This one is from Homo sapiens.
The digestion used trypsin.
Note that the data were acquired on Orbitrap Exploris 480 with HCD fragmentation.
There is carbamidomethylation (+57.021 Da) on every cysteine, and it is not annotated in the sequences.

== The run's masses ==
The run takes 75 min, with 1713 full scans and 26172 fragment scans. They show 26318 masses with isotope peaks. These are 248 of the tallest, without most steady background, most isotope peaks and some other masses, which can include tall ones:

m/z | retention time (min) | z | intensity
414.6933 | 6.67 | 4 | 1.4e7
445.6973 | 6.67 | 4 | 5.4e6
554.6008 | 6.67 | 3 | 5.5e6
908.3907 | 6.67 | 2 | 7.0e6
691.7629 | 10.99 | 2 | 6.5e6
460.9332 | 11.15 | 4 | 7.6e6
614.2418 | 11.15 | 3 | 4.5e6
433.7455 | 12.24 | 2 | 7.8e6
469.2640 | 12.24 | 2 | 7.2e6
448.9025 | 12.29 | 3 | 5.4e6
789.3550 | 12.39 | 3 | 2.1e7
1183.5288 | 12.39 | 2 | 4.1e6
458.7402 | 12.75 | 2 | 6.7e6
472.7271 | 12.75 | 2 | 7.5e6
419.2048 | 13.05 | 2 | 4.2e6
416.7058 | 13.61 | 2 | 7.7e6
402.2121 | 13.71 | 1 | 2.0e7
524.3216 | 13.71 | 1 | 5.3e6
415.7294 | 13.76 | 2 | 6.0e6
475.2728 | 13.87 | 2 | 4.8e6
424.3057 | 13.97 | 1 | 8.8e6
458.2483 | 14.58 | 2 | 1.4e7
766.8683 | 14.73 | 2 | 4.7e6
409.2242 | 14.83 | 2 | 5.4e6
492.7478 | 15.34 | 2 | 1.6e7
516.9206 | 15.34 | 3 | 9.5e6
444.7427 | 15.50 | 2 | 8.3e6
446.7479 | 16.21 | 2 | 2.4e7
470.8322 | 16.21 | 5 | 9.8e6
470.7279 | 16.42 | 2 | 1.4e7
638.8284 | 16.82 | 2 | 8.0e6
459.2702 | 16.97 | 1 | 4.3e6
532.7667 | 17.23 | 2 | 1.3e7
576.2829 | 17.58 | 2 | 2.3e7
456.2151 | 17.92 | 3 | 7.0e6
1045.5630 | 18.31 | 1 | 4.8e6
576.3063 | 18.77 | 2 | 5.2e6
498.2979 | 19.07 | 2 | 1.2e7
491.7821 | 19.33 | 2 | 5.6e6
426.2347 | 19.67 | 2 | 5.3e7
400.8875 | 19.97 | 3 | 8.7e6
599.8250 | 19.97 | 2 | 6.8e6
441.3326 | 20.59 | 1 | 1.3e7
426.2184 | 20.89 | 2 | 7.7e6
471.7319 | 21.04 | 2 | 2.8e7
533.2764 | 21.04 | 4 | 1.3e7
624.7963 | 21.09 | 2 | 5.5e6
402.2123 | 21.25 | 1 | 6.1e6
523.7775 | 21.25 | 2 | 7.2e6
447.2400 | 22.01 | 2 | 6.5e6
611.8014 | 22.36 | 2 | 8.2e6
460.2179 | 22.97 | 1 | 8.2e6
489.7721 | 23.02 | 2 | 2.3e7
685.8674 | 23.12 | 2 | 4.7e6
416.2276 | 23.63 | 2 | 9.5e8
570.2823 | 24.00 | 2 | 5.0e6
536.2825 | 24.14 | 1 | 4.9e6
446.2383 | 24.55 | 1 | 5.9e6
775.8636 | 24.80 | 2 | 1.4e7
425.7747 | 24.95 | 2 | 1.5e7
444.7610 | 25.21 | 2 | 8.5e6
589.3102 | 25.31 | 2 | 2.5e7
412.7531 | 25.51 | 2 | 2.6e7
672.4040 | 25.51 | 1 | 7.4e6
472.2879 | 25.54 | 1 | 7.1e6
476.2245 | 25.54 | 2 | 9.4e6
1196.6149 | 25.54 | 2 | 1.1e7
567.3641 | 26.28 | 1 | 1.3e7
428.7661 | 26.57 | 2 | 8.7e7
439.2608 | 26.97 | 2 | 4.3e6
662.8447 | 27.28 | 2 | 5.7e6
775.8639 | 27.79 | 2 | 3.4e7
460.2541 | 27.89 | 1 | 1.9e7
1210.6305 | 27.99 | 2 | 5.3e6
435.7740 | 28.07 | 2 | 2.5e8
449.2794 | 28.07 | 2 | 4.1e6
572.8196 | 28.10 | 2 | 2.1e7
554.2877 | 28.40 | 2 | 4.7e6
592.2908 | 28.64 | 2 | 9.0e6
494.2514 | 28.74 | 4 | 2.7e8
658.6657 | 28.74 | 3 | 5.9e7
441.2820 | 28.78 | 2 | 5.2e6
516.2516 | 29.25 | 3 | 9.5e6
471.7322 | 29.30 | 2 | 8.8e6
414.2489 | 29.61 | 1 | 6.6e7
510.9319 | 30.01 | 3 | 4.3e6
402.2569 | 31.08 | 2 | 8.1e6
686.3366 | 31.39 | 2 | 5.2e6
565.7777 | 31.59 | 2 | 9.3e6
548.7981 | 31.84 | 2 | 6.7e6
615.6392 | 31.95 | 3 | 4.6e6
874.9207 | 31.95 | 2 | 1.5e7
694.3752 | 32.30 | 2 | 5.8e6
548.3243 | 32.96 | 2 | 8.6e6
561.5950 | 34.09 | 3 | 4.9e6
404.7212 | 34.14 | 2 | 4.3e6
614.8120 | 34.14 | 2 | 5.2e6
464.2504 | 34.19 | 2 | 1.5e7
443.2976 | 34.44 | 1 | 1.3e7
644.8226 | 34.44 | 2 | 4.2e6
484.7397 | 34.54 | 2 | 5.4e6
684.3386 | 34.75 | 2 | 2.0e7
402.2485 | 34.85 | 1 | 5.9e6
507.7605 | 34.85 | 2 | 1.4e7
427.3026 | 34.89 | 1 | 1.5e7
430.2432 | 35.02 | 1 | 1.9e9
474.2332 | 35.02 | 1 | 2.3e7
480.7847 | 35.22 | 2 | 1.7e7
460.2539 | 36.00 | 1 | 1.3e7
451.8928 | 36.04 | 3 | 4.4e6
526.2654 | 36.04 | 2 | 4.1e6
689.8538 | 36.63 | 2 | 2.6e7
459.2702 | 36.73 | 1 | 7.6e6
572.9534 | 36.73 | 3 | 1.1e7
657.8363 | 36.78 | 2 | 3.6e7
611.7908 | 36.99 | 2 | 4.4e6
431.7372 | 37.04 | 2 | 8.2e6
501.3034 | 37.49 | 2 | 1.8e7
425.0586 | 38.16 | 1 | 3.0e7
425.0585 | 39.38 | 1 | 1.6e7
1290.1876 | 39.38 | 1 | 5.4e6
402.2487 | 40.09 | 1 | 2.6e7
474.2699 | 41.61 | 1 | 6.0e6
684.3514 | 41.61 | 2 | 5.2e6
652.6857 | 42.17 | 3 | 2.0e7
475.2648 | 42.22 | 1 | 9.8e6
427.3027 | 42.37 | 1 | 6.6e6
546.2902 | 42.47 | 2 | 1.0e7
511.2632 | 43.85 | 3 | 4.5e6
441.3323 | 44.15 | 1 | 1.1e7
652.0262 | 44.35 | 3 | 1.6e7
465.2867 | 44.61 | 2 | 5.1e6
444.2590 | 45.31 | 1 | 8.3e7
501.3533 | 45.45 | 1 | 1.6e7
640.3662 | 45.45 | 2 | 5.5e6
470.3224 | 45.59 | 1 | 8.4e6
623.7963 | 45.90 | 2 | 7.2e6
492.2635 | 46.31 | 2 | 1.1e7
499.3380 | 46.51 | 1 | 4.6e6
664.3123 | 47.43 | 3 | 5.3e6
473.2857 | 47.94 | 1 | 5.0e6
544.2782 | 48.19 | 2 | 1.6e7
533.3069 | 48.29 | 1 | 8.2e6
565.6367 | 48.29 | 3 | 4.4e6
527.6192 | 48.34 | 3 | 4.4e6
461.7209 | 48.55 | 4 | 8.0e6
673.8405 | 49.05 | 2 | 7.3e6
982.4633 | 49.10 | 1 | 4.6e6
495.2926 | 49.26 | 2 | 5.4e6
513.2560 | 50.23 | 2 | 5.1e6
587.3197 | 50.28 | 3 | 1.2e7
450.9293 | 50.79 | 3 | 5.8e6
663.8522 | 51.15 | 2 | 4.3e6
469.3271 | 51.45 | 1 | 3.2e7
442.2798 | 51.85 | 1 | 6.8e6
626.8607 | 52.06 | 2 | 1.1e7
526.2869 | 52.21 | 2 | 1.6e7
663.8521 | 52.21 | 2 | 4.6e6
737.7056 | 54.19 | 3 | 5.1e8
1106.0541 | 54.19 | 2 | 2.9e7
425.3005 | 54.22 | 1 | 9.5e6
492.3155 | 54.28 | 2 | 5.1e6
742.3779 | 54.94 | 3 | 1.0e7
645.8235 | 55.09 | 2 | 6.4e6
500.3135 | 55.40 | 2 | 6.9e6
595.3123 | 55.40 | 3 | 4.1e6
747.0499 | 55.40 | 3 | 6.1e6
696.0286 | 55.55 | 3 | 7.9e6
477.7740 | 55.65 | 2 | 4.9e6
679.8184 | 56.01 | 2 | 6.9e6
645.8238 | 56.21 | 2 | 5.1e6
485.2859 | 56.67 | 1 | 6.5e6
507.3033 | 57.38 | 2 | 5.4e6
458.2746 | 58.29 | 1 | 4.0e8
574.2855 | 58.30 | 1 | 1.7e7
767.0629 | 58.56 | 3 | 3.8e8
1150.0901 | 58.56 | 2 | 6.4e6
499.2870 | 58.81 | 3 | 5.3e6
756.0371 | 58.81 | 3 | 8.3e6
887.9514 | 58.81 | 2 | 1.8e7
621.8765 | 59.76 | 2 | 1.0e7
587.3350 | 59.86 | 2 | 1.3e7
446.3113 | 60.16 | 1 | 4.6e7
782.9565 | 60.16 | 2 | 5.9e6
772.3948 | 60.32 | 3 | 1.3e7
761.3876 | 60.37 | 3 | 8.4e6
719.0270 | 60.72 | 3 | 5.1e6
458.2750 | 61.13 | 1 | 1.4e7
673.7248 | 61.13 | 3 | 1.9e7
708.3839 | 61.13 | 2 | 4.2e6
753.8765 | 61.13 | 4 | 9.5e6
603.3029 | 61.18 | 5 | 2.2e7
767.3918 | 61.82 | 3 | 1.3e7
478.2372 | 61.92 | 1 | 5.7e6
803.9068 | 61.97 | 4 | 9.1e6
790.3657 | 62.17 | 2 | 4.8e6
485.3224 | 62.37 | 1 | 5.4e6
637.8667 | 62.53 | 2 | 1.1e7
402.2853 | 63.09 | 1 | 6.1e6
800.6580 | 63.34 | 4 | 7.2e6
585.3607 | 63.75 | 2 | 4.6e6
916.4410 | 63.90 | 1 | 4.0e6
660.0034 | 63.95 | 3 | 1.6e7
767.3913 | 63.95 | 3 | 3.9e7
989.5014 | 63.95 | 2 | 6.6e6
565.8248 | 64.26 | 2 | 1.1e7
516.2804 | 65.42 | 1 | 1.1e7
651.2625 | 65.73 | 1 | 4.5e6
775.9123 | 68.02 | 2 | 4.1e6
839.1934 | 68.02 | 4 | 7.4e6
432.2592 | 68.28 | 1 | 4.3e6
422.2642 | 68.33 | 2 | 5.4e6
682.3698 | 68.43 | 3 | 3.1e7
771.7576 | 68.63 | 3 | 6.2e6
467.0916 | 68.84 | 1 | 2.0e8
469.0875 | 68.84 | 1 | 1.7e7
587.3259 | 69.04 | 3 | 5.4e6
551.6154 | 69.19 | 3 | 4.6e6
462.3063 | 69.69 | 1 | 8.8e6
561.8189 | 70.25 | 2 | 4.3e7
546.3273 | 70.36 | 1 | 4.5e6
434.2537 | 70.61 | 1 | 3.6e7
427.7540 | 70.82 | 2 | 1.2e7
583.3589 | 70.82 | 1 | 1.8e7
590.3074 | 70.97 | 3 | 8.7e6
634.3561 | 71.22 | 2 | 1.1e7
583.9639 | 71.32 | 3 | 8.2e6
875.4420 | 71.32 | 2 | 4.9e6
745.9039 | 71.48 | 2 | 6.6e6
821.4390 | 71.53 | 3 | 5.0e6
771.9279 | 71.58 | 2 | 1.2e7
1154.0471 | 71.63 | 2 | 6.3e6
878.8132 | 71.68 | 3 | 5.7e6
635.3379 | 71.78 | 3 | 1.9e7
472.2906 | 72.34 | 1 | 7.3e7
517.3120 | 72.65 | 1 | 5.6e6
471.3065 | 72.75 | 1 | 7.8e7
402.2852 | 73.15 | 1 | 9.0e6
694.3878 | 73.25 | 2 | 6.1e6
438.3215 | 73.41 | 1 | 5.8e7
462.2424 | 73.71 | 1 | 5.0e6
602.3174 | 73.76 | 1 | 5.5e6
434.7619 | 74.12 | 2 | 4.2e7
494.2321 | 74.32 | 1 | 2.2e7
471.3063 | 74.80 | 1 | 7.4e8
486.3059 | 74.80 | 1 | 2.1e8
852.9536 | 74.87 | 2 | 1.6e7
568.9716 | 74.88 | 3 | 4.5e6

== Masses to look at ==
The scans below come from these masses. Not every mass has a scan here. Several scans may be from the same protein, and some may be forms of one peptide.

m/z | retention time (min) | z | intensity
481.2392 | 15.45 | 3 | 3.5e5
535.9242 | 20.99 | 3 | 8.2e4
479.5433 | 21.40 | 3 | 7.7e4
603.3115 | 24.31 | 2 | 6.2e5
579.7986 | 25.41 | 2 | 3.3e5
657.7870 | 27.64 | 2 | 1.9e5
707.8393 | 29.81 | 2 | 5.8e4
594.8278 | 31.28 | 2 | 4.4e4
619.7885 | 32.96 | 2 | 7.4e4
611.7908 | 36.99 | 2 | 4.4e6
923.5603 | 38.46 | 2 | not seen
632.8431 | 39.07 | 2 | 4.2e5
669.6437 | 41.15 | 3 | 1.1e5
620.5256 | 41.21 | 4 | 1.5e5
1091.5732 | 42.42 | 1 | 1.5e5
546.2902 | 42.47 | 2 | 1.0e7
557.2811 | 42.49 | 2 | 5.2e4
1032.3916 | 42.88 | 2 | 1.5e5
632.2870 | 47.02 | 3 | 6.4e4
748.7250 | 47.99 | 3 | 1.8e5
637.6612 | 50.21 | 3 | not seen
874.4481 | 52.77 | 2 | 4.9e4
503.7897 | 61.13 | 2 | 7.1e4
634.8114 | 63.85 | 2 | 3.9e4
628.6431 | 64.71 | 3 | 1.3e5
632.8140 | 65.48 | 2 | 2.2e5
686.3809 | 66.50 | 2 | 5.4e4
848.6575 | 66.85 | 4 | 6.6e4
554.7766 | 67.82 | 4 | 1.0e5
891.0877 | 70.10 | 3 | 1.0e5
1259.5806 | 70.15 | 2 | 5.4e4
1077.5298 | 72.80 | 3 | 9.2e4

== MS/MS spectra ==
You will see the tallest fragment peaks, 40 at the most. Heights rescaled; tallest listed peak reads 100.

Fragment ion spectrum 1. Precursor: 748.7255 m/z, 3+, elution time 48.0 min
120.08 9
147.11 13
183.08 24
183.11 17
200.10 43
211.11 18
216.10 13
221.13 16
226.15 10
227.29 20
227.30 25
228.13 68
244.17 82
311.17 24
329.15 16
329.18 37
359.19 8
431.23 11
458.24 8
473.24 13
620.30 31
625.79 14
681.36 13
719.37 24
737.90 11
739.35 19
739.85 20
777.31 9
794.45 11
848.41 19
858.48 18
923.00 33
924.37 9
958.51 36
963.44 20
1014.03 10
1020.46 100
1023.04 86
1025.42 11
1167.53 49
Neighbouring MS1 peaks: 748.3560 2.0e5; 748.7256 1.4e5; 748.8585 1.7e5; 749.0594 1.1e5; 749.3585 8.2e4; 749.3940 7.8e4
Best candidate: AQEAEQLLRGPLGDQYQTVK
P(correct): 90%
Alternatives: -
From: Laminin subunit beta-2 (LAMB2, P55268)
Identified fragments: 147.11 y1 | 183.08 b2-NH3 | 200.10 b2 | 311.17 int. QTV-H2O | 329.15 b3 | 329.18 int. QTV | 681.36 y12²⁺ | 737.90 y13²⁺ | 794.45 y14²⁺ | 858.48 y15²⁺ | 923.00 y16²⁺ | 958.51 y17²⁺ | 1014.03 y18-H2O²⁺ | 1023.04 y18²⁺

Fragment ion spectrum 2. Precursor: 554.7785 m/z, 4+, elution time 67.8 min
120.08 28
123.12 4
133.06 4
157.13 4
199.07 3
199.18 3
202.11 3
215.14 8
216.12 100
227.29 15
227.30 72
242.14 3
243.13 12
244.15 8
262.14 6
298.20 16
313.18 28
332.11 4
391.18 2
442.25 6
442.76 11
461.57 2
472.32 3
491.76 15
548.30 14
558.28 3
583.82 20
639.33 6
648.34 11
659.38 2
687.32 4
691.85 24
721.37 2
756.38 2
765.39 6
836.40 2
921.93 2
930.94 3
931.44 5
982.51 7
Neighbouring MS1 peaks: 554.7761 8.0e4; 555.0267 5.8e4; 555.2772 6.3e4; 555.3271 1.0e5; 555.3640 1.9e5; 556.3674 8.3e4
Best candidate: LEISDEFSEAIGALRGHEDK
P(correct): 99%
Alternatives: -
From: EH domain-containing protein 2 (EHD2, Q9NZN4)
Identified fragments: 120.08 F immonium | 215.14 a2 | 243.13 b2 | 262.14 y2 | 332.11 int. SDE | 391.18 y3 | 461.57 y13³⁺ | 491.76 y9²⁺ | 548.30 y10²⁺ | 558.28 b5 | 583.82 y11²⁺ | 639.33 y12-H2O²⁺ | 648.34 y12²⁺ | 687.32 b6 | 691.85 y13²⁺ | 756.38 y14-H2O²⁺ | 765.39 y14²⁺ | 921.93 y17-H2O²⁺ | 930.94 y17²⁺ | 931.44 y17²⁺ M+1 | 982.51 y9

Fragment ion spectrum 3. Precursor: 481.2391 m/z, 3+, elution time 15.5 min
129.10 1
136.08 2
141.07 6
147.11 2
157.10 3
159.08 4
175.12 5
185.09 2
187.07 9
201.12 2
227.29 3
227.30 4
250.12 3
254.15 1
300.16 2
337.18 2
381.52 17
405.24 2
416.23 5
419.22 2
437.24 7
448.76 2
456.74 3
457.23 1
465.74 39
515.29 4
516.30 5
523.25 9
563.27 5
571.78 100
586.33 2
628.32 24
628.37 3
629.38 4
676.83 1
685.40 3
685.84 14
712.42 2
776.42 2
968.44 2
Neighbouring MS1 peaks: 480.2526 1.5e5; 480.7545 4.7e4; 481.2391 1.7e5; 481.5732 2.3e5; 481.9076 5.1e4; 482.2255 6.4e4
Best candidate: ADLPDQREVNER
P(correct): 99%
Alternatives: -
From: Ras-related protein Rab-27B (RAB27B, O00194)
Identified fragments: 159.08 a2 | 175.12 y1 | 187.07 b2 | 300.16 b3 | 381.52 y9³⁺ | 419.22 y10³⁺ | 456.74 y7-H2O²⁺ | 457.23 y7-NH3²⁺ | 465.74 y7²⁺ | 523.25 y8²⁺ | 563.27 y9-NH3²⁺ | 571.78 y9²⁺ | 628.32 y10²⁺ | 676.83 y11-H2O²⁺ | 685.84 y11²⁺

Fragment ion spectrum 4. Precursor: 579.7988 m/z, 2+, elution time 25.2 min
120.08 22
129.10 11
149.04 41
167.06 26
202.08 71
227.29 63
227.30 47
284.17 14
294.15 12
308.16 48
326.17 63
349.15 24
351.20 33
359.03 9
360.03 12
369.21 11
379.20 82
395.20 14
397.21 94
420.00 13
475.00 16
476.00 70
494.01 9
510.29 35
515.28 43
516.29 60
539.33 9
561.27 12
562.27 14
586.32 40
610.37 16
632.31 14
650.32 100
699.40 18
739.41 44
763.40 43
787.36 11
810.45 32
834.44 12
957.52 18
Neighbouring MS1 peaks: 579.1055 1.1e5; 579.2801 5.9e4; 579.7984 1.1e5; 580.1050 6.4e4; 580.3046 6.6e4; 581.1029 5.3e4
Best candidate: SNFAEALAAHK
P(correct): 99%
Alternatives: -
From: Protein disulfide-isomerase (P4HB, P07237)
Identified fragments: 120.08 F immonium | 129.10 y1-H2O | 202.08 b2 | 284.17 y2 | 349.15 b3 | 539.33 y5 | 610.37 y6 | 739.41 y7 | 787.36 b8-NH3 | 810.45 y8 | 957.52 y9

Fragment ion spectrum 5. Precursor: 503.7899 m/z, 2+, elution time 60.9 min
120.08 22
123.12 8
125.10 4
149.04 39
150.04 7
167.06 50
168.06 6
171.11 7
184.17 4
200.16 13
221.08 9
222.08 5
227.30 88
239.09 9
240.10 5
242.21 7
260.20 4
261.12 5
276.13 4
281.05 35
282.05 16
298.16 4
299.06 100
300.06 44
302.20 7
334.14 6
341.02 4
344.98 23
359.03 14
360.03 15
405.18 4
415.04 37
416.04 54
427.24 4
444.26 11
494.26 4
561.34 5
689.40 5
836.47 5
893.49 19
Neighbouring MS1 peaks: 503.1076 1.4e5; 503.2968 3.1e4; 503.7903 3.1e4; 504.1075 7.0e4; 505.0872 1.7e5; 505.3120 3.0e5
Best candidate: LGFQVW[Oxidation]LK
P(correct): 40%
Alternatives: anything else (confidence 60%)
From: Transgelin (TAGLN, Q01995), if the peptide is right
Identified fragments: 120.08 F immonium | 171.11 b2 | 260.20 y2 | 444.26 y3-H2O | 561.34 y4 | 689.40 y5 | 836.47 y6 | 893.49 y7

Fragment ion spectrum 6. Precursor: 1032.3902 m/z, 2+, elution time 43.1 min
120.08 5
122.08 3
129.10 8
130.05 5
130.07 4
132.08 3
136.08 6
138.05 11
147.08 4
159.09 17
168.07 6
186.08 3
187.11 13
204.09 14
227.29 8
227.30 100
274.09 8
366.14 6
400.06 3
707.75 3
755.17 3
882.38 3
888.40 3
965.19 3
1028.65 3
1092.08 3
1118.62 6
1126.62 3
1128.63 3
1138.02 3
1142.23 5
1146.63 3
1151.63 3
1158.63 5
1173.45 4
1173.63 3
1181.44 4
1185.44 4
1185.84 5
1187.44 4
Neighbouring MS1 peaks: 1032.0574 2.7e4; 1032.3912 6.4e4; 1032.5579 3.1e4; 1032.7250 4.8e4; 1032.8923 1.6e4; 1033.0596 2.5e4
Best candidate: unknown

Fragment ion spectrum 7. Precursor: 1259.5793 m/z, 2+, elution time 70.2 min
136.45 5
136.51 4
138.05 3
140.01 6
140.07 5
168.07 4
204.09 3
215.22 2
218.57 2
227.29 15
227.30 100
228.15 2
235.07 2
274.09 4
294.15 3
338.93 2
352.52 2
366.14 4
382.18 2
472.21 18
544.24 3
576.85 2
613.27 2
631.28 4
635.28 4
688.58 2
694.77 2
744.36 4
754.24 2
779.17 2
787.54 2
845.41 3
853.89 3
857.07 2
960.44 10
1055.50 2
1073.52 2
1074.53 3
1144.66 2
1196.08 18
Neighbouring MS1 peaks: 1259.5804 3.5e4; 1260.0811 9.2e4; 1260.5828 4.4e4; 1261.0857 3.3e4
Best candidate: RAEDYPIDLYYLM[Oxidation]DLSYSM[Oxidation]K
P(correct): 99%
Alternatives: -
From: Integrin beta-1 (ITGB1, P05556)
Identified fragments: 228.15 b2 | 294.15 y2 | 472.21 b4 | 544.24 y4 | 613.27 y5-H2O | 631.28 y5 | 635.28 b5 | 744.36 y6 | 845.41 b7 | 960.44 b8 | 1073.52 b9

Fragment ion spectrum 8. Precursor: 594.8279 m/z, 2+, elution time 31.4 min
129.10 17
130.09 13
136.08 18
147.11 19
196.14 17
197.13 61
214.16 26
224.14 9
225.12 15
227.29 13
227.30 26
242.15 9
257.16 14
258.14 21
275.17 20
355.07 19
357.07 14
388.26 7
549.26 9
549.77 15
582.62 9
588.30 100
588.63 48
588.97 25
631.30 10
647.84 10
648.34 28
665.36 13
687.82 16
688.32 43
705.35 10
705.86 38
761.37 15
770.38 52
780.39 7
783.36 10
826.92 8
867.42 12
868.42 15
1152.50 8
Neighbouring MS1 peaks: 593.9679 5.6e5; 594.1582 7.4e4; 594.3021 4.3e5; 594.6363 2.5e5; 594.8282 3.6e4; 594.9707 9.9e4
Best candidate: LSSEVILENGK
P(correct): 45%
Alternatives: NVGPFLAVDQK selected as M+1 (confidence 15%); anything else (confidence 40%)
From: Integrin beta-1 (ITGB1, P05556), if the peptide is right
Identified fragments (best match): 129.10 y1-H2O | 130.09 y1-NH3 | 147.11 y1

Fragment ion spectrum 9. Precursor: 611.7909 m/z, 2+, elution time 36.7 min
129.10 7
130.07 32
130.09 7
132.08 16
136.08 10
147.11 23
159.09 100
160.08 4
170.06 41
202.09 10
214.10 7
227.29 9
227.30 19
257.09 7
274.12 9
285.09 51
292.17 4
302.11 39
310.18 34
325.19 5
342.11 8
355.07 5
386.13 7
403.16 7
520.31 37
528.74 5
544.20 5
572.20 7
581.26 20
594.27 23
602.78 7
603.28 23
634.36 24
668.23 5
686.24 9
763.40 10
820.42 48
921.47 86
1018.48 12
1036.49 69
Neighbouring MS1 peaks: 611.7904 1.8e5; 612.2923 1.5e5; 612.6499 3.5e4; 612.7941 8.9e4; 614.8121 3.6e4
Best candidate: WDTGENPIYK
P(correct): 99%
Alternatives: -
From: Integrin beta-1 (ITGB1, P05556)
Identified fragments: 129.10 y1-H2O | 130.09 y1-NH3 | 136.08 Y immonium | 147.11 y1 | 159.09 W immonium | 274.12 a2 | 292.17 y2-H2O | 302.11 b2 | 310.18 y2 | 325.19 int. NPI | 403.16 b3 | 520.31 y4 | 602.78 precursor-H2O²⁺ | 603.28 precursor-NH3²⁺ | 634.36 y5 | 686.24 b6-NH3 | 763.40 y6 | 820.42 y7 | 921.47 y8 | 1018.48 y9-H2O | 1036.49 y9

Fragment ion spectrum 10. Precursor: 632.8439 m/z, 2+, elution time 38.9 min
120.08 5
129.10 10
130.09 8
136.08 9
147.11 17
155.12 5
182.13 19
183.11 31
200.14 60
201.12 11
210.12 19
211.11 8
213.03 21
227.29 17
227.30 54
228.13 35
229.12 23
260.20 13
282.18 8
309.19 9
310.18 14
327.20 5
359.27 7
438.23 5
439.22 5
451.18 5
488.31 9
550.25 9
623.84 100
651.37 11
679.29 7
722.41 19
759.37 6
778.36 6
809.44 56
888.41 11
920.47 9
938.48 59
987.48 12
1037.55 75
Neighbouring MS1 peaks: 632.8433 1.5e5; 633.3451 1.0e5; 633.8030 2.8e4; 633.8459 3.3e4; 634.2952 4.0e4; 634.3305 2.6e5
Best candidate: QVVESAYEVIK
P(correct): 99%
Alternatives: -
From: L-lactate dehydrogenase A chain (LDHA, P00338)
Identified fragments: 129.10 y1-H2O | 130.09 y1-NH3 | 136.08 Y immonium | 147.11 y1 | 200.14 a2 | 201.12 int. VE-CO | 210.12 b2-H2O | 211.11 b2-NH3 | 228.13 b2 | 229.12 int. VE | 260.20 y2 | 309.19 b3-H2O | 310.18 b3-NH3 | 327.20 b3 | 359.27 y3 | 438.23 b4-H2O | 439.22 b4-NH3 | 451.18 int. ESAY | 488.31 y4 | 623.84 precursor-H2O²⁺ | 651.37 y5 | 722.41 y6 | 759.37 b7-H2O | 809.44 y7 | 888.41 b8-H2O | 920.47 y8-H2O | 938.48 y8 | 987.48 b9-H2O | 1037.55 y9

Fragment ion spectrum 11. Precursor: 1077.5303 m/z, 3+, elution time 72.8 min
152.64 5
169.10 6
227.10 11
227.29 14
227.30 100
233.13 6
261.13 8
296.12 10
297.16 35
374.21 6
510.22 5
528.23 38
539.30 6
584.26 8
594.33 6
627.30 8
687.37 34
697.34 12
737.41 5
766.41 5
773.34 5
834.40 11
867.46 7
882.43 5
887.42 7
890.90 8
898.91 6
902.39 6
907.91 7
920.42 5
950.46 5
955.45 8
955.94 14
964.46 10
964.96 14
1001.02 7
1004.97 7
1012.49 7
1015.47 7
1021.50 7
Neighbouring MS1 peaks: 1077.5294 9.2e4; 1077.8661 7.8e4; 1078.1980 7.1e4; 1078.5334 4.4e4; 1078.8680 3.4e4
Best candidate: IPEDEIW[Trp->Kynurenin]QSEPESVDVPAQPITTTFLER
P(correct): 40%
Alternatives: anything else (confidence 60%)
From: Amine oxidase [flavin-containing] B (MAOB, P27338), if the peptide is right
Identified fragments: 539.30 y9²⁺ | 584.26 b5 | 594.33 y10-H2O²⁺ | 687.37 y12²⁺ | 697.34 b6 | 766.41 y6 | 867.46 y7 | 887.42 b7 | 1015.47 b8

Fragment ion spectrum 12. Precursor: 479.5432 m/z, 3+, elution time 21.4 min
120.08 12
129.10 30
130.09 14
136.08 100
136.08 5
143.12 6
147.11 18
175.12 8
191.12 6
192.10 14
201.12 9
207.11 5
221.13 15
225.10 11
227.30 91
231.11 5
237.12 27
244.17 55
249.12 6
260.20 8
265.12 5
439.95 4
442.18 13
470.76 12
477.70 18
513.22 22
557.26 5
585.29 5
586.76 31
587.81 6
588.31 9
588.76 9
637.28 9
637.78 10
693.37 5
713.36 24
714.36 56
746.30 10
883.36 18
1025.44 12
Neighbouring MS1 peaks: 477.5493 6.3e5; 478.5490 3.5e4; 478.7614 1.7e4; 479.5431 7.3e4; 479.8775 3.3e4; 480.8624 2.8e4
Best candidate: YTFAAHM[Dioxidation]DGTYK
P(correct): 85%
Alternatives: anything else (confidence 15%)
From: Transmembrane emp24 domain-containing protein 2 (TMED2, Q15363)
Identified fragments: 120.08 F immonium | 129.10 y1-H2O | 130.09 y1-NH3 | 136.08 Y immonium | 147.11 y1 | 221.13 int. TF-CO | 231.11 int. TF-H2O | 237.12 a2 | 249.12 int. TF | 265.12 b2 | 442.18 y7²⁺ | 477.70 y8²⁺ | 513.22 y9²⁺ | 586.76 y10²⁺ | 637.28 y11²⁺ | 637.78 y11²⁺ M+1 | 746.30 y6 | 883.36 y7 | 1025.44 y9

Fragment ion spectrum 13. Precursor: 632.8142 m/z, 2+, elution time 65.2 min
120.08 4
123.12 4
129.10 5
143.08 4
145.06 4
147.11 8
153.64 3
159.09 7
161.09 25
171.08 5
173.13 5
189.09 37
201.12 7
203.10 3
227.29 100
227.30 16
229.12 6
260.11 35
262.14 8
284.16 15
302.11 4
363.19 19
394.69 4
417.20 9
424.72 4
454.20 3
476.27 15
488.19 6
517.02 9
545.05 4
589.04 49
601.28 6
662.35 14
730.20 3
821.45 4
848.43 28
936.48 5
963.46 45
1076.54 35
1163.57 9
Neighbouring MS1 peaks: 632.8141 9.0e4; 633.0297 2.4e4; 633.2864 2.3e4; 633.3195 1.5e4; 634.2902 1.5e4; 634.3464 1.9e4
Best candidate: TSLDWWITDK
P(correct): 99%
Alternatives: -
From: Lysosome membrane protein 2 (SCARB2, Q14108)
Identified fragments: 129.10 y1-H2O | 147.11 y1 | 159.09 W immonium | 161.09 a2 | 171.08 b2-H2O | 173.13 int. SL-CO | 189.09 b2 | 201.12 int. SL | 229.12 int. LD | 262.14 y2 | 284.16 b3-H2O | 302.11 int. DW | 363.19 y3 | 417.20 b4 | 424.72 y6²⁺ | 476.27 y4 | 488.19 int. DWW | 601.28 int. LDWW | 662.35 y5 | 848.43 y6 | 963.46 y7 | 1076.54 y8 | 1163.57 y9

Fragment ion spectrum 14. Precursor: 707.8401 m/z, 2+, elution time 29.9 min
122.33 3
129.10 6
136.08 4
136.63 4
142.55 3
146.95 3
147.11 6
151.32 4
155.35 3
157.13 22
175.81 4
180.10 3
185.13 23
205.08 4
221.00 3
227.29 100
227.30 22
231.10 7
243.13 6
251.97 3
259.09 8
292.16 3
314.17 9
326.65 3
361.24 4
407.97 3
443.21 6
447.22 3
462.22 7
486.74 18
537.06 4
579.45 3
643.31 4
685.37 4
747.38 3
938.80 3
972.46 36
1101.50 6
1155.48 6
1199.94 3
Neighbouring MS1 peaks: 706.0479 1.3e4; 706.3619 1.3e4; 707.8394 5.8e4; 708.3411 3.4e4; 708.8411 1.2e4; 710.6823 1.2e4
Best candidate: ALEEPANDIKEDA
P(correct): 80%
Alternatives: anything else (confidence 20%)
From: Endothelial cell-selective adhesion molecule (ESAM, Q96AP7), if the peptide is right
Identified fragments: 157.13 a2 | 185.13 b2 | 205.08 y2 | 314.17 b3 | 443.21 b4 | 462.22 y4 | 486.74 y9²⁺ | 972.46 y9 | 1101.50 y10

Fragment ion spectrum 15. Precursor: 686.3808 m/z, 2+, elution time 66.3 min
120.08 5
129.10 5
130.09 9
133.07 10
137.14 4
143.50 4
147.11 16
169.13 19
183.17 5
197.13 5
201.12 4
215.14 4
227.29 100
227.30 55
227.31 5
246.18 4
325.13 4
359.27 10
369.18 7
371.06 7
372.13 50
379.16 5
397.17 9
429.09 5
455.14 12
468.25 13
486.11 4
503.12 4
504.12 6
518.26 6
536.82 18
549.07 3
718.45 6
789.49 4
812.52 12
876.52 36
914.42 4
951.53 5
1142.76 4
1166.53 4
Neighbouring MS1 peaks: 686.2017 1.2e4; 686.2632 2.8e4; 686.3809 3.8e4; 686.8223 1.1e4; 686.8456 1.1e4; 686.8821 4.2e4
Best candidate: [Gln->pyro-Glu]-QTSPVSAM[Oxidation]LVLVK
P(correct): 99%
Alternatives: -
From: EGF-containing fibulin-like extracellular matrix protein 1 (EFEMP1, Q12805)
Identified fragments: 129.10 y1-H2O | 130.09 y1-NH3 | 147.11 y1 | 246.18 y2 | 359.27 y3 | 369.18 a4 | 379.16 b4-H2O | 397.17 b4 | 536.82 y10²⁺ | 718.45 y6 | 789.49 y7 | 812.52 y8-CH4SO | 876.52 y8 | 914.42 b9

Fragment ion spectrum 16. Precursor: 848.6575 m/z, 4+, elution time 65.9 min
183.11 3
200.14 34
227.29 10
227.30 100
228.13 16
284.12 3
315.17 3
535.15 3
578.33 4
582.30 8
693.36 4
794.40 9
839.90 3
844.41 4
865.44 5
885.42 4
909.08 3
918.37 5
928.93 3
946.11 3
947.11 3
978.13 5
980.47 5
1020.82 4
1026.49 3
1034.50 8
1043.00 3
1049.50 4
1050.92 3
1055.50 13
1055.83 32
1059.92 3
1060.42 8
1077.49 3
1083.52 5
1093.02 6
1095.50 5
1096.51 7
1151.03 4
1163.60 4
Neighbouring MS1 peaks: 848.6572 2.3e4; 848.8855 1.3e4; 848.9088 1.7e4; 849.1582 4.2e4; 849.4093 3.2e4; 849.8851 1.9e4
Best candidate: NLSQILSDREEIAHNM[Oxidation]QSTLDDATDAW[Trp->Kynurenin]GIK
P(correct): 35%
Alternatives: anything else (confidence 65%)
From: Stomatin (STOM, P27105), if the peptide is right
Identified fragments: 200.14 a2 | 228.13 b2 | 315.17 b3 | 578.33 y5 | 693.36 y6 | 794.40 y7 | 844.41 precursor-NH3⁴⁺ | 865.44 y8 | 946.11 y25³⁺ | 980.47 y9 | 1026.49 y27³⁺ | 1055.50 y28³⁺ | 1055.83 y28³⁺ M+1 | 1077.49 y10-H2O | 1083.52 b19-H2O²⁺ | 1095.50 y10 | 1096.51 y10 M+1

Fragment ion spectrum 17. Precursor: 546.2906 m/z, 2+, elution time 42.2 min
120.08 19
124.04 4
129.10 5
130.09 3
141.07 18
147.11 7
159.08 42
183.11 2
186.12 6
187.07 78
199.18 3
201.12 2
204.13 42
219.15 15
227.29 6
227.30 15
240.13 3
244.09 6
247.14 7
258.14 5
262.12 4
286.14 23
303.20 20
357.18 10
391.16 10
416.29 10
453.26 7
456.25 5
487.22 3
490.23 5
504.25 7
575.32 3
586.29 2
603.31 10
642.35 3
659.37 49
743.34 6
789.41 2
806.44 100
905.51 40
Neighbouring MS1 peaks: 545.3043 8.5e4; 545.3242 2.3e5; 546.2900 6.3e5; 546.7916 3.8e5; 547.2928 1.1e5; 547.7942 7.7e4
Best candidate: GEVFNELVGK
P(correct): 99%
Alternatives: -
From: Integrin beta-1 (ITGB1, P05556)
Identified fragments: 120.08 F immonium | 129.10 y1-H2O | 130.09 y1-NH3 | 147.11 y1 | 159.08 a2 | 186.12 y2-H2O | 187.07 b2 | 204.13 y2 | 219.15 int. VF-CO | 244.09 int. NE | 247.14 int. VF | 258.14 a3 | 262.12 int. FN | 286.14 b3 | 303.20 y3 | 357.18 int. NEL | 391.16 int. FNE | 416.29 y4 | 453.26 y8²⁺ | 456.25 int. NELV | 490.23 int. EVFN | 504.25 int. FNEL | 642.35 y6-NH3 | 659.37 y6 | 789.41 y7-NH3 | 806.44 y7 | 905.51 y8

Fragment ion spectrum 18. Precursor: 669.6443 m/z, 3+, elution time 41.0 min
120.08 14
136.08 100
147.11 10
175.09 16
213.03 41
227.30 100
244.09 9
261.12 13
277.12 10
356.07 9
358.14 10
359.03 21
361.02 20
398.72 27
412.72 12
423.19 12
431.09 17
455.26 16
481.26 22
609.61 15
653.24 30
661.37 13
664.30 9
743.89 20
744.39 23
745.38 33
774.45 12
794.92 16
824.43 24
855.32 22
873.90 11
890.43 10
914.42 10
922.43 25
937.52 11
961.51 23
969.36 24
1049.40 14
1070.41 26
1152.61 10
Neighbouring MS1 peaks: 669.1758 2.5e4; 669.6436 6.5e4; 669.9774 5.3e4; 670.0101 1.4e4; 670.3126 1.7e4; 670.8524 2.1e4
Best candidate: no confident match

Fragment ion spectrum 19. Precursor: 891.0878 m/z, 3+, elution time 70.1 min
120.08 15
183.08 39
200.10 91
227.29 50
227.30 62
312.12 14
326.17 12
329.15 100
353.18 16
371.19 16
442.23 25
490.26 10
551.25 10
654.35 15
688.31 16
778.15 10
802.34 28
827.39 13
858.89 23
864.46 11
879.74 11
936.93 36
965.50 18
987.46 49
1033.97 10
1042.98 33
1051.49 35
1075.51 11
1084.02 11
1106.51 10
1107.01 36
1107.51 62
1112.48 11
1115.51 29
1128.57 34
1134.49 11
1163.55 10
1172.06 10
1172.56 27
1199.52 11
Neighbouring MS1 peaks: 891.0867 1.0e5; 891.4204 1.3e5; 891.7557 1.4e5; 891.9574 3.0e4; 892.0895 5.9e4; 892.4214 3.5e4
Best candidate: AQELQQTGVLGAFESSFW[Trp->Kynurenin]HM[Oxidation]QEK
P(correct): 85%
Alternatives: anything else (confidence 15%)
From: Laminin subunit beta-2 (LAMB2, P55268)
Identified fragments: 120.08 F immonium | 183.08 b2-NH3 | 200.10 b2 | 312.12 b3-NH3 | 329.15 b3 | 353.18 int. QEL-H2O | 371.19 int. QEL | 442.23 b4 | 551.25 y4 | 688.31 y5 | 802.34 y13²⁺ | 858.89 y14²⁺ | 936.93 y16²⁺ | 987.46 y17²⁺ | 1042.98 y18-NH3²⁺ | 1051.49 y18²⁺ | 1106.51 y19-H2O²⁺ | 1107.01 y19-NH3²⁺ | 1107.51 y19-NH3²⁺ M+1 | 1112.48 y8 | 1115.51 y19²⁺ | 1163.55 y20-NH3²⁺ | 1172.06 y20²⁺ | 1199.52 y9

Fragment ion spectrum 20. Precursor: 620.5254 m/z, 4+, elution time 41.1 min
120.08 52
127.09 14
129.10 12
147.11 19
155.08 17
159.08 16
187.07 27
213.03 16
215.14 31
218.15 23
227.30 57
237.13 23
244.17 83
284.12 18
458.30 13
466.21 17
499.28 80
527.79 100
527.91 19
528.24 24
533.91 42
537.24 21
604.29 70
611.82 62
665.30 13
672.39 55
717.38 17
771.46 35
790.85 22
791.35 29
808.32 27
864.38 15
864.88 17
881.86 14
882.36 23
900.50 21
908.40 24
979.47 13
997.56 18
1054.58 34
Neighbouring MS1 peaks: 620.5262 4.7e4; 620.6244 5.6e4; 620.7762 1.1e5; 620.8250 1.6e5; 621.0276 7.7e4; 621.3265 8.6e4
Best candidate: VHNDAQSFDYDHDAFLGAEEAK
P(correct): 99%
Alternatives: -
From: Calumenin (CALU, O43852)
Identified fragments: 120.08 F immonium | 129.10 y1-H2O | 147.11 y1 | 218.15 y2 | 237.13 b2 | 466.21 b4 | 537.24 b5 | 604.29 y6 | 665.30 b6 | 717.38 y7 | 790.85 y14²⁺ | 791.35 y14²⁺ M+1 | 808.32 b14²⁺ | 864.38 y15²⁺ | 864.88 y15²⁺ M+1 | 881.86 b15²⁺ | 882.36 b15²⁺ M+1
Further peaks fit a co-eluting peptide: GEGPEVDVTLPK/2 at m/z 620.82, with 187.07 b2 | 244.17 y2 | 458.30 y4 | 672.39 y6 | 771.46 y7 | 900.50 y8 | 997.56 y9 | 1054.58 y10

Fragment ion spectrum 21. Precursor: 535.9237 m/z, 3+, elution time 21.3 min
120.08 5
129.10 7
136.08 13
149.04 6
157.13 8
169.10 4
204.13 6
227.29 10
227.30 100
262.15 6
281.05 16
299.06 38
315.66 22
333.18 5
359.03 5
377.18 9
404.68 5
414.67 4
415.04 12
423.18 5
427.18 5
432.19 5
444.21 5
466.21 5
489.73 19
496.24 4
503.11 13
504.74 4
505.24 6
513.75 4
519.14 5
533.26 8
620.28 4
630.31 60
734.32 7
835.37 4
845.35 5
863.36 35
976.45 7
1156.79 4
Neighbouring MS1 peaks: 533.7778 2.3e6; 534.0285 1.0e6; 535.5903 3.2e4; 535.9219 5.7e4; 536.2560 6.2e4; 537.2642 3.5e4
Best candidate: ERW[Trp->Kynurenin]GSNELPAEEGK
P(correct): 80%
Alternatives: anything else (confidence 20%)
From: Sarcoplasmic/endoplasmic reticulum calcium ATPase 2 (ATP2A2, P16615), if the peptide is right
Identified fragments: 129.10 y1-H2O | 204.13 y2 | 315.66 y6²⁺ | 333.18 y3 | 423.18 b7-H2O²⁺ | 427.18 int. PAEE | 432.19 b7²⁺ | 444.21 y4-H2O | 620.28 b5 | 630.31 y6 | 734.32 b6 | 835.37 a7 | 845.35 b7-H2O | 863.36 b7 | 976.45 b8

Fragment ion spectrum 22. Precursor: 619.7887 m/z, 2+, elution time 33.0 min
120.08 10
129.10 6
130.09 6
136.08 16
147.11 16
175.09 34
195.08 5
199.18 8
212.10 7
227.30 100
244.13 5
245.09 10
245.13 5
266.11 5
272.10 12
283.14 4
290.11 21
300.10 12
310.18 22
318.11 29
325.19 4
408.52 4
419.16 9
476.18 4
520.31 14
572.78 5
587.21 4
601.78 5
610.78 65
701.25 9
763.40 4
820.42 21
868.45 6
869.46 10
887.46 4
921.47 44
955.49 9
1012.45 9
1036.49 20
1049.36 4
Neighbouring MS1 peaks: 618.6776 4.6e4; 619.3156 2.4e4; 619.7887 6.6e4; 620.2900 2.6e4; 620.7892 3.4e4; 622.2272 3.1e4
Compared with scan 9, the neutral mass is about 16.00 Da heavier. The peaks in common include that scan's y1, y2, y4, y6, y7, y8 and y9. Moved by the same mass: scan 9's b2 to 318.11, b3 to 419.16.
Best candidate: W[Oxidation]DTGENPIYK
P(correct): 90%
Alternatives: -
From: Integrin beta-1 (ITGB1, P05556)
Identified fragments: 129.10 y1-H2O | 130.09 y1-NH3 | 136.08 Y immonium | 147.11 y1 | 175.09 a1 | 212.10 int. NP | 290.11 a2 | 300.10 b2-H2O | 310.18 y2 | 318.11 b2 | 325.19 int. NPI | 419.16 b3 | 476.18 b4 | 520.31 y4 | 587.21 b5-H2O | 610.78 precursor-H2O²⁺ | 701.25 b6-H2O | 763.40 y6 | 820.42 y7 | 921.47 y8 | 1036.49 y9

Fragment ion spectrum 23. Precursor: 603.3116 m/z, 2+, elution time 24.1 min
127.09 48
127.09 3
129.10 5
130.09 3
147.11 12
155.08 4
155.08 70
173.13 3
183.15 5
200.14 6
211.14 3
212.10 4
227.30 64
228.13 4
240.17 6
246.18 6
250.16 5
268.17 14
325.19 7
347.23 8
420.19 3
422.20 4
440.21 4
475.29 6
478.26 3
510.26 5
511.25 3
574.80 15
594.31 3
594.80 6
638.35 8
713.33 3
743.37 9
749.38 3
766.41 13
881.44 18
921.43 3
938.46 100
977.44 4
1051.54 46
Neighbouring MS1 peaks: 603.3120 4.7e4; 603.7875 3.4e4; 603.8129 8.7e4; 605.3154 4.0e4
Best candidate: GPLGDQYQTVK
P(correct): 99%
Alternatives: -
From: Laminin subunit beta-2 (LAMB2, P55268)
Identified fragments: 127.09 a2 | 129.10 y1-H2O | 130.09 y1-NH3 | 147.11 y1 | 155.08 b2 | 183.15 int. PL-CO | 211.14 int. PL | 240.17 a3 | 246.18 y2 | 250.16 b3-H2O | 268.17 b3 | 325.19 b4 | 347.23 y3 | 420.19 int. QYQ | 422.20 b5-H2O | 440.21 b5 | 475.29 y4 | 511.25 int. PLGDQ | 574.80 y10²⁺ | 594.31 precursor-H2O²⁺ | 594.80 precursor-NH3²⁺ | 638.35 y5 | 713.33 b7-H2O | 749.38 y6-NH3 | 766.41 y6 | 881.44 y7 | 921.43 y8-NH3 | 938.46 y8 | 1051.54 y9

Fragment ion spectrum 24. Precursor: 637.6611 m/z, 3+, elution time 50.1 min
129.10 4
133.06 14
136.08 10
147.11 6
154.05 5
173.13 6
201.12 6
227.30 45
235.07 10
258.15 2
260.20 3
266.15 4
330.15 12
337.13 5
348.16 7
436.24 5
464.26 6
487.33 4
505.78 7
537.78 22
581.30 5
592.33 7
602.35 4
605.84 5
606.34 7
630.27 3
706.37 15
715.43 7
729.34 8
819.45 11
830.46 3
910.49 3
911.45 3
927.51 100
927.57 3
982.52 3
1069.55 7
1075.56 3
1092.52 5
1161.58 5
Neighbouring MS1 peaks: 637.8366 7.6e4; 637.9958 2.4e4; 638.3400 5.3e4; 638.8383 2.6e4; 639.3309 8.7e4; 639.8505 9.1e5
Best candidate: EKEDQVLSYINGVTTSK
P(correct): 99%
Alternatives: -
From: Endothelial cell-selective adhesion molecule (ESAM, Q96AP7)
Identified fragments: 129.10 y1-H2O | 136.08 Y immonium | 147.11 y1 | 258.15 b2 | 436.24 y4 | 592.33 y6 | 630.27 b5 | 706.37 y7 | 729.34 b6 | 819.45 y8 | 911.45 b8-H2O | 982.52 y9 | 1069.55 y10 | 1092.52 b9

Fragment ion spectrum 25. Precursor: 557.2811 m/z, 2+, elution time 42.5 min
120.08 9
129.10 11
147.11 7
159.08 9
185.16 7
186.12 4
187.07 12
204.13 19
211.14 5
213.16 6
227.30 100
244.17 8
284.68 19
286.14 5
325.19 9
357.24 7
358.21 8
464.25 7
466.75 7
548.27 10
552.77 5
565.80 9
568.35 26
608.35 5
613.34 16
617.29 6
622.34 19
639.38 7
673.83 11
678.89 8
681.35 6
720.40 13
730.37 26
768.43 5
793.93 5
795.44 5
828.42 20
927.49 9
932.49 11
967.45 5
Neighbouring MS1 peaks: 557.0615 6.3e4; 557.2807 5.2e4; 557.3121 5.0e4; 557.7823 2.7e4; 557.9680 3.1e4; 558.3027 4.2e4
Relative to scan 17, the neutral mass is about 21.98 Da heavier. The peaks in common include that scan's b2, b3, y1 and y2. Shifted by that mass, divided by the ion's charge: that scan's y6 to 681.35, y7 to 828.42, y8 to 927.49, y8²⁺ to 464.25.
Best candidate: GEVFNELVGK plus a sodium ion in place of a proton (+21.982 Da), site not determined
P(correct): 90%
Alternatives: -
From: Integrin beta-1 (ITGB1, P05556)
Identified fragments: 120.08 F immonium | 129.10 y1-H2O | 147.11 y1 | 159.08 a2 | 186.12 y2-H2O | 187.07 b2 | 204.13 y2 | 286.14 b3 | 464.25 y8²⁺ | 548.27 precursor-H2O²⁺ | 681.35 y6 | 828.42 y7 | 927.49 y8 | 967.45 b9

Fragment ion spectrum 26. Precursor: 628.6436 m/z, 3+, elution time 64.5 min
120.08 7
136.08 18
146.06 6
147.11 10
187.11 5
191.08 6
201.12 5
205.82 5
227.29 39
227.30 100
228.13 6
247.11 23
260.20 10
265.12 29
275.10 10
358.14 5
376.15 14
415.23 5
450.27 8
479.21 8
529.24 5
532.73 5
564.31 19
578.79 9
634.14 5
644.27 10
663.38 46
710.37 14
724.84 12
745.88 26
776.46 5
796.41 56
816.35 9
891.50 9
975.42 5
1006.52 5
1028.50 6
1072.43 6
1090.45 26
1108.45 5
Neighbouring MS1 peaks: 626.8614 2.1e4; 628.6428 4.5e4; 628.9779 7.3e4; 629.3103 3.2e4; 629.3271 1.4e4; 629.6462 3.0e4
Best candidate: EYTAGREADDIVNW[Trp->Kynurenin]LK
P(correct): 90%
Alternatives: -
From: Protein disulfide-isomerase (P4HB, P07237)
Identified fragments: 136.08 Y immonium | 147.11 y1 | 260.20 y2 | 265.12 a2 | 275.10 b2-H2O | 376.15 b3-H2O | 450.27 y3 | 564.31 y4 | 663.38 y5 | 710.37 y12²⁺ | 745.88 y13²⁺ | 776.46 y6 | 796.41 y14²⁺ | 891.50 y7 | 975.42 b9-H2O | 1006.52 y8 | 1090.45 b10-H2O | 1108.45 b10

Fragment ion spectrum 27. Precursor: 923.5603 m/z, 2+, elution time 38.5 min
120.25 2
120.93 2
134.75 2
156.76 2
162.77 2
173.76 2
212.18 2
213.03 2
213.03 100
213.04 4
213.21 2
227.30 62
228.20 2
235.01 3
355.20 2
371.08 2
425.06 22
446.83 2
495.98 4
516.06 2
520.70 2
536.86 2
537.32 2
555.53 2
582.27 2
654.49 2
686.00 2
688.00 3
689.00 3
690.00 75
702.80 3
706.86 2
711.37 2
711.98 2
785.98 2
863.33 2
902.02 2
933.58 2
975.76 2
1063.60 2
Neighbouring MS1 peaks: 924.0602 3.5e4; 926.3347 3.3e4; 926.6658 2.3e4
Best candidate: no peptide assigned

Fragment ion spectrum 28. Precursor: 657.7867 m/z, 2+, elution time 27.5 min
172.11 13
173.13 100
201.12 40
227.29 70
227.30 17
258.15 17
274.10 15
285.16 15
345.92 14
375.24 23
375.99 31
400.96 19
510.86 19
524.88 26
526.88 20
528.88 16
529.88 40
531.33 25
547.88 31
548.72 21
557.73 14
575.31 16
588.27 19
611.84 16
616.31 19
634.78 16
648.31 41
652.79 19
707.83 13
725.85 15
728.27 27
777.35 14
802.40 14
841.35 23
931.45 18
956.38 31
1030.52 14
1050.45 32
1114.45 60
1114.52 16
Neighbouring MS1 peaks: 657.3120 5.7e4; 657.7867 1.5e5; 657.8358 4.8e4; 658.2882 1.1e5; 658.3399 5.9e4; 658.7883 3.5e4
Best candidate: SLGTDLM[Oxidation]NEM[Dioxidation]R
P(correct): 85%
Alternatives: anything else (confidence 15%)
From: Integrin beta-1 (ITGB1, P05556)
Identified fragments: 173.13 a2 | 201.12 b2 | 258.15 b3 | 274.10 int. GTD | 548.72 y9-H2O²⁺ | 557.73 y9²⁺ | 728.27 y5 | 777.35 y6-CH4SO | 841.35 y6 | 956.38 y7 | 1050.45 y9-CH4SO | 1114.45 y9

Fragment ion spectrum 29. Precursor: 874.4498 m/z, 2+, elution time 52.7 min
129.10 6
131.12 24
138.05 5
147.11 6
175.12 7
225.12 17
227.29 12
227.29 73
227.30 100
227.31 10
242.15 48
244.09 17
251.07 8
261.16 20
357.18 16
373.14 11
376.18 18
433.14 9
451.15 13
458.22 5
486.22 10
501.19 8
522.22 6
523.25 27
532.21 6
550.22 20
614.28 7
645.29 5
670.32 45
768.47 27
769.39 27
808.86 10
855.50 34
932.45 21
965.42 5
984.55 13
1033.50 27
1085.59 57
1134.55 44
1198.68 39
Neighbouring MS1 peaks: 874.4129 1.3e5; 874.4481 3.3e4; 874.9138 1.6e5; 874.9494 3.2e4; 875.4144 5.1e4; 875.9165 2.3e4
Best candidate: EASM[Dioxidation]VITESPAALQLR
P(correct): 40%
Alternatives: anything else (confidence 60%)
From: Stomatin (STOM, P27105), if the peptide is right
Identified fragments: 175.12 y1 | 433.14 b4-H2O | 451.15 b4 | 522.22 a5 | 532.21 b5-H2O | 550.22 b5 | 645.29 b6-H2O | 768.47 y7 | 855.50 y8 | 984.55 y9 | 1085.59 y10 | 1198.68 y11

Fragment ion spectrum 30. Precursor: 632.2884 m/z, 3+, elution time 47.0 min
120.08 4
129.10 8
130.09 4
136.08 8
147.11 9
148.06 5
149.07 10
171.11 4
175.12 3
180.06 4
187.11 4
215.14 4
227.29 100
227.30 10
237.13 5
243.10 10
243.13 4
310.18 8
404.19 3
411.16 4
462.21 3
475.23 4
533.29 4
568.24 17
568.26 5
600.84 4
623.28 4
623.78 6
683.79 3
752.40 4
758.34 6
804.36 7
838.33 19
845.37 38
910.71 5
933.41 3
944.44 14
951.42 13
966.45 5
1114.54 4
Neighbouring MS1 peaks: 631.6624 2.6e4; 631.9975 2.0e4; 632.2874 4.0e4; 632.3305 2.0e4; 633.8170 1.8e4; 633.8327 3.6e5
Best candidate: GHDLNEDGLVSW[Trp->Kynurenin]EEYK
P(correct): 90%
Alternatives: -
From: Calumenin (CALU, O43852)
Identified fragments: 129.10 y1-H2O | 130.09 y1-NH3 | 136.08 Y immonium | 147.11 y1 | 310.18 y2 | 411.16 b8-NH3²⁺ | 568.26 y4 | 758.34 y5 | 838.33 b8 | 845.37 y6 | 933.41 b9-H2O | 944.44 y7 | 951.42 b9 | 1114.54 y9

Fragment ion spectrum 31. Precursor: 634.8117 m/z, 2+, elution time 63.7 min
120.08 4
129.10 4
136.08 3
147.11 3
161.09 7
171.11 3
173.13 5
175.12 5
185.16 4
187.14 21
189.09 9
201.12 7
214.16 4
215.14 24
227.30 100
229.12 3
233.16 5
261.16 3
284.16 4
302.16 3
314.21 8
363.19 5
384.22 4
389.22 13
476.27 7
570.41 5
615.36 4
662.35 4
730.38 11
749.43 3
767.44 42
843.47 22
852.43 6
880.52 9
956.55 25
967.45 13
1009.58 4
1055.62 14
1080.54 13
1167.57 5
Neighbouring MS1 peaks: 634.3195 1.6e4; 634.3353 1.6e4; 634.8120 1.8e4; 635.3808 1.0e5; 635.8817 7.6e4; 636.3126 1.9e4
Compared with scan 13, this peptide measures about 3.99 Da heavier. Shared peaks include that scan's b2, y1, y3, y4 and y5. Moved by the same mass: scan 13's y6 to 852.43, y7 to 967.45, y8 to 1080.54, y9 to 1167.57.
Best candidate: TSLDW[Trp->Kynurenin]WITDK
P(correct): 85%
Alternatives: anything else (confidence 15%)
From: Lysosome membrane protein 2 (SCARB2, Q14108)
Identified fragments: 129.10 y1-H2O | 147.11 y1 | 161.09 a2 | 189.09 b2 | 284.16 b3-H2O | 363.19 y3 | 476.27 y4 | 662.35 y5 | 852.43 y6 | 967.45 y7 | 1080.54 y8 | 1167.57 y9

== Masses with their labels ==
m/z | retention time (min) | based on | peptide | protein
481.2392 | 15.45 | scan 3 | ADLPDQREVNER | RAB27B
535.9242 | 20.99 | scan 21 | ERW[Trp->Kynurenin]GSNELPAEEGK (uncertain) | ATP2A2, if the peptide is right
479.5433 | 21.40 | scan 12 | YTFAAHM[Dioxidation]DGTYK | TMED2
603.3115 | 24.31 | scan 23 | GPLGDQYQTVK | LAMB2
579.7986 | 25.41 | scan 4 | SNFAEALAAHK | P4HB
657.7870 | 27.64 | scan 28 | SLGTDLM[Oxidation]NEM[Dioxidation]R | ITGB1
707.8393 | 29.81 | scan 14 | ALEEPANDIKEDA (uncertain) | ESAM, if the peptide is right
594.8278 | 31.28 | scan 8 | LSSEVILENGK (only a guess) | ITGB1, if the peptide is right
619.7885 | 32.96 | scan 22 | W[Oxidation]DTGENPIYK | ITGB1
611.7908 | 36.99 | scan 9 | WDTGENPIYK | ITGB1
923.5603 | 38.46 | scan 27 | not assigned | -
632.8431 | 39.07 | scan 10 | QVVESAYEVIK | LDHA
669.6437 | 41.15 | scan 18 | not assigned | -
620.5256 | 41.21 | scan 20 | VHNDAQSFDYDHDAFLGAEEAK | CALU
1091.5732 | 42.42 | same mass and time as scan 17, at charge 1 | GEVFNELVGK | ITGB1
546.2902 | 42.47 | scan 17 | GEVFNELVGK | ITGB1
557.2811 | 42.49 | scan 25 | GEVFNELVGK plus a sodium ion in place of a proton (+21.982 Da), site not determined | ITGB1
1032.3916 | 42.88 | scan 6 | not assigned | -
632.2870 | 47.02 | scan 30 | GHDLNEDGLVSW[Trp->Kynurenin]EEYK | CALU
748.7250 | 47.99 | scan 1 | AQEAEQLLRGPLGDQYQTVK | LAMB2
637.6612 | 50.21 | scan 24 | EKEDQVLSYINGVTTSK | ESAM
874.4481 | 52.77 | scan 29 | EASM[Dioxidation]VITESPAALQLR (only a guess) | STOM, if the peptide is right
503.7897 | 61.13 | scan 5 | LGFQVW[Oxidation]LK (only a guess) | TAGLN, if the peptide is right
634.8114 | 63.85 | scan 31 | TSLDW[Trp->Kynurenin]WITDK | SCARB2
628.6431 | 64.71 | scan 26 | EYTAGREADDIVNW[Trp->Kynurenin]LK | P4HB
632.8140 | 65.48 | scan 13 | TSLDWWITDK | SCARB2
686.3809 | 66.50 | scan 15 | [Gln->pyro-Glu]-QTSPVSAM[Oxidation]LVLVK | EFEMP1
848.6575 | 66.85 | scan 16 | NLSQILSDREEIAHNM[Oxidation]QSTLDDATDAW[Trp->Kynurenin]GIK (only a guess) | STOM, if the peptide is right
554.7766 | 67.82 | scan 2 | LEISDEFSEAIGALRGHEDK | EHD2
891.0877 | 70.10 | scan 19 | AQELQQTGVLGAFESSFW[Trp->Kynurenin]HM[Oxidation]QEK | LAMB2
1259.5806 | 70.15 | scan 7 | RAEDYPIDLYYLM[Oxidation]DLSYSM[Oxidation]K | ITGB1
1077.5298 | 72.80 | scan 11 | IPEDEIW[Trp->Kynurenin]QSEPESVDVPAQPITTTFLER (only a guess) | MAOB, if the peptide is right

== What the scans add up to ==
- Scans 1, 19 and 23: 3 peptides of Laminin subunit beta-2 (LAMB2, P55268). These scans cover residues 1215-1237 and 1695-1714 of its 1798 residues.
- Scans 4 and 26: 2 peptides of Protein disulfide-isomerase (P4HB, P07237). These scans cover residues 32-42 and 115-130 of its 508 residues.
- Scans 7, 9, 17, 22, 25 and 28: 4 peptides of Integrin beta-1 (ITGB1, P05556). These scans cover residues 137-156, 164-174, 229-238 and 775-784 of its 798 residues. Scan 8 may belong here too.
- Scans 20 and 30: 2 peptides of Calumenin (CALU, O43852). These scans cover residues 38-59 and 115-130 of its 315 residues.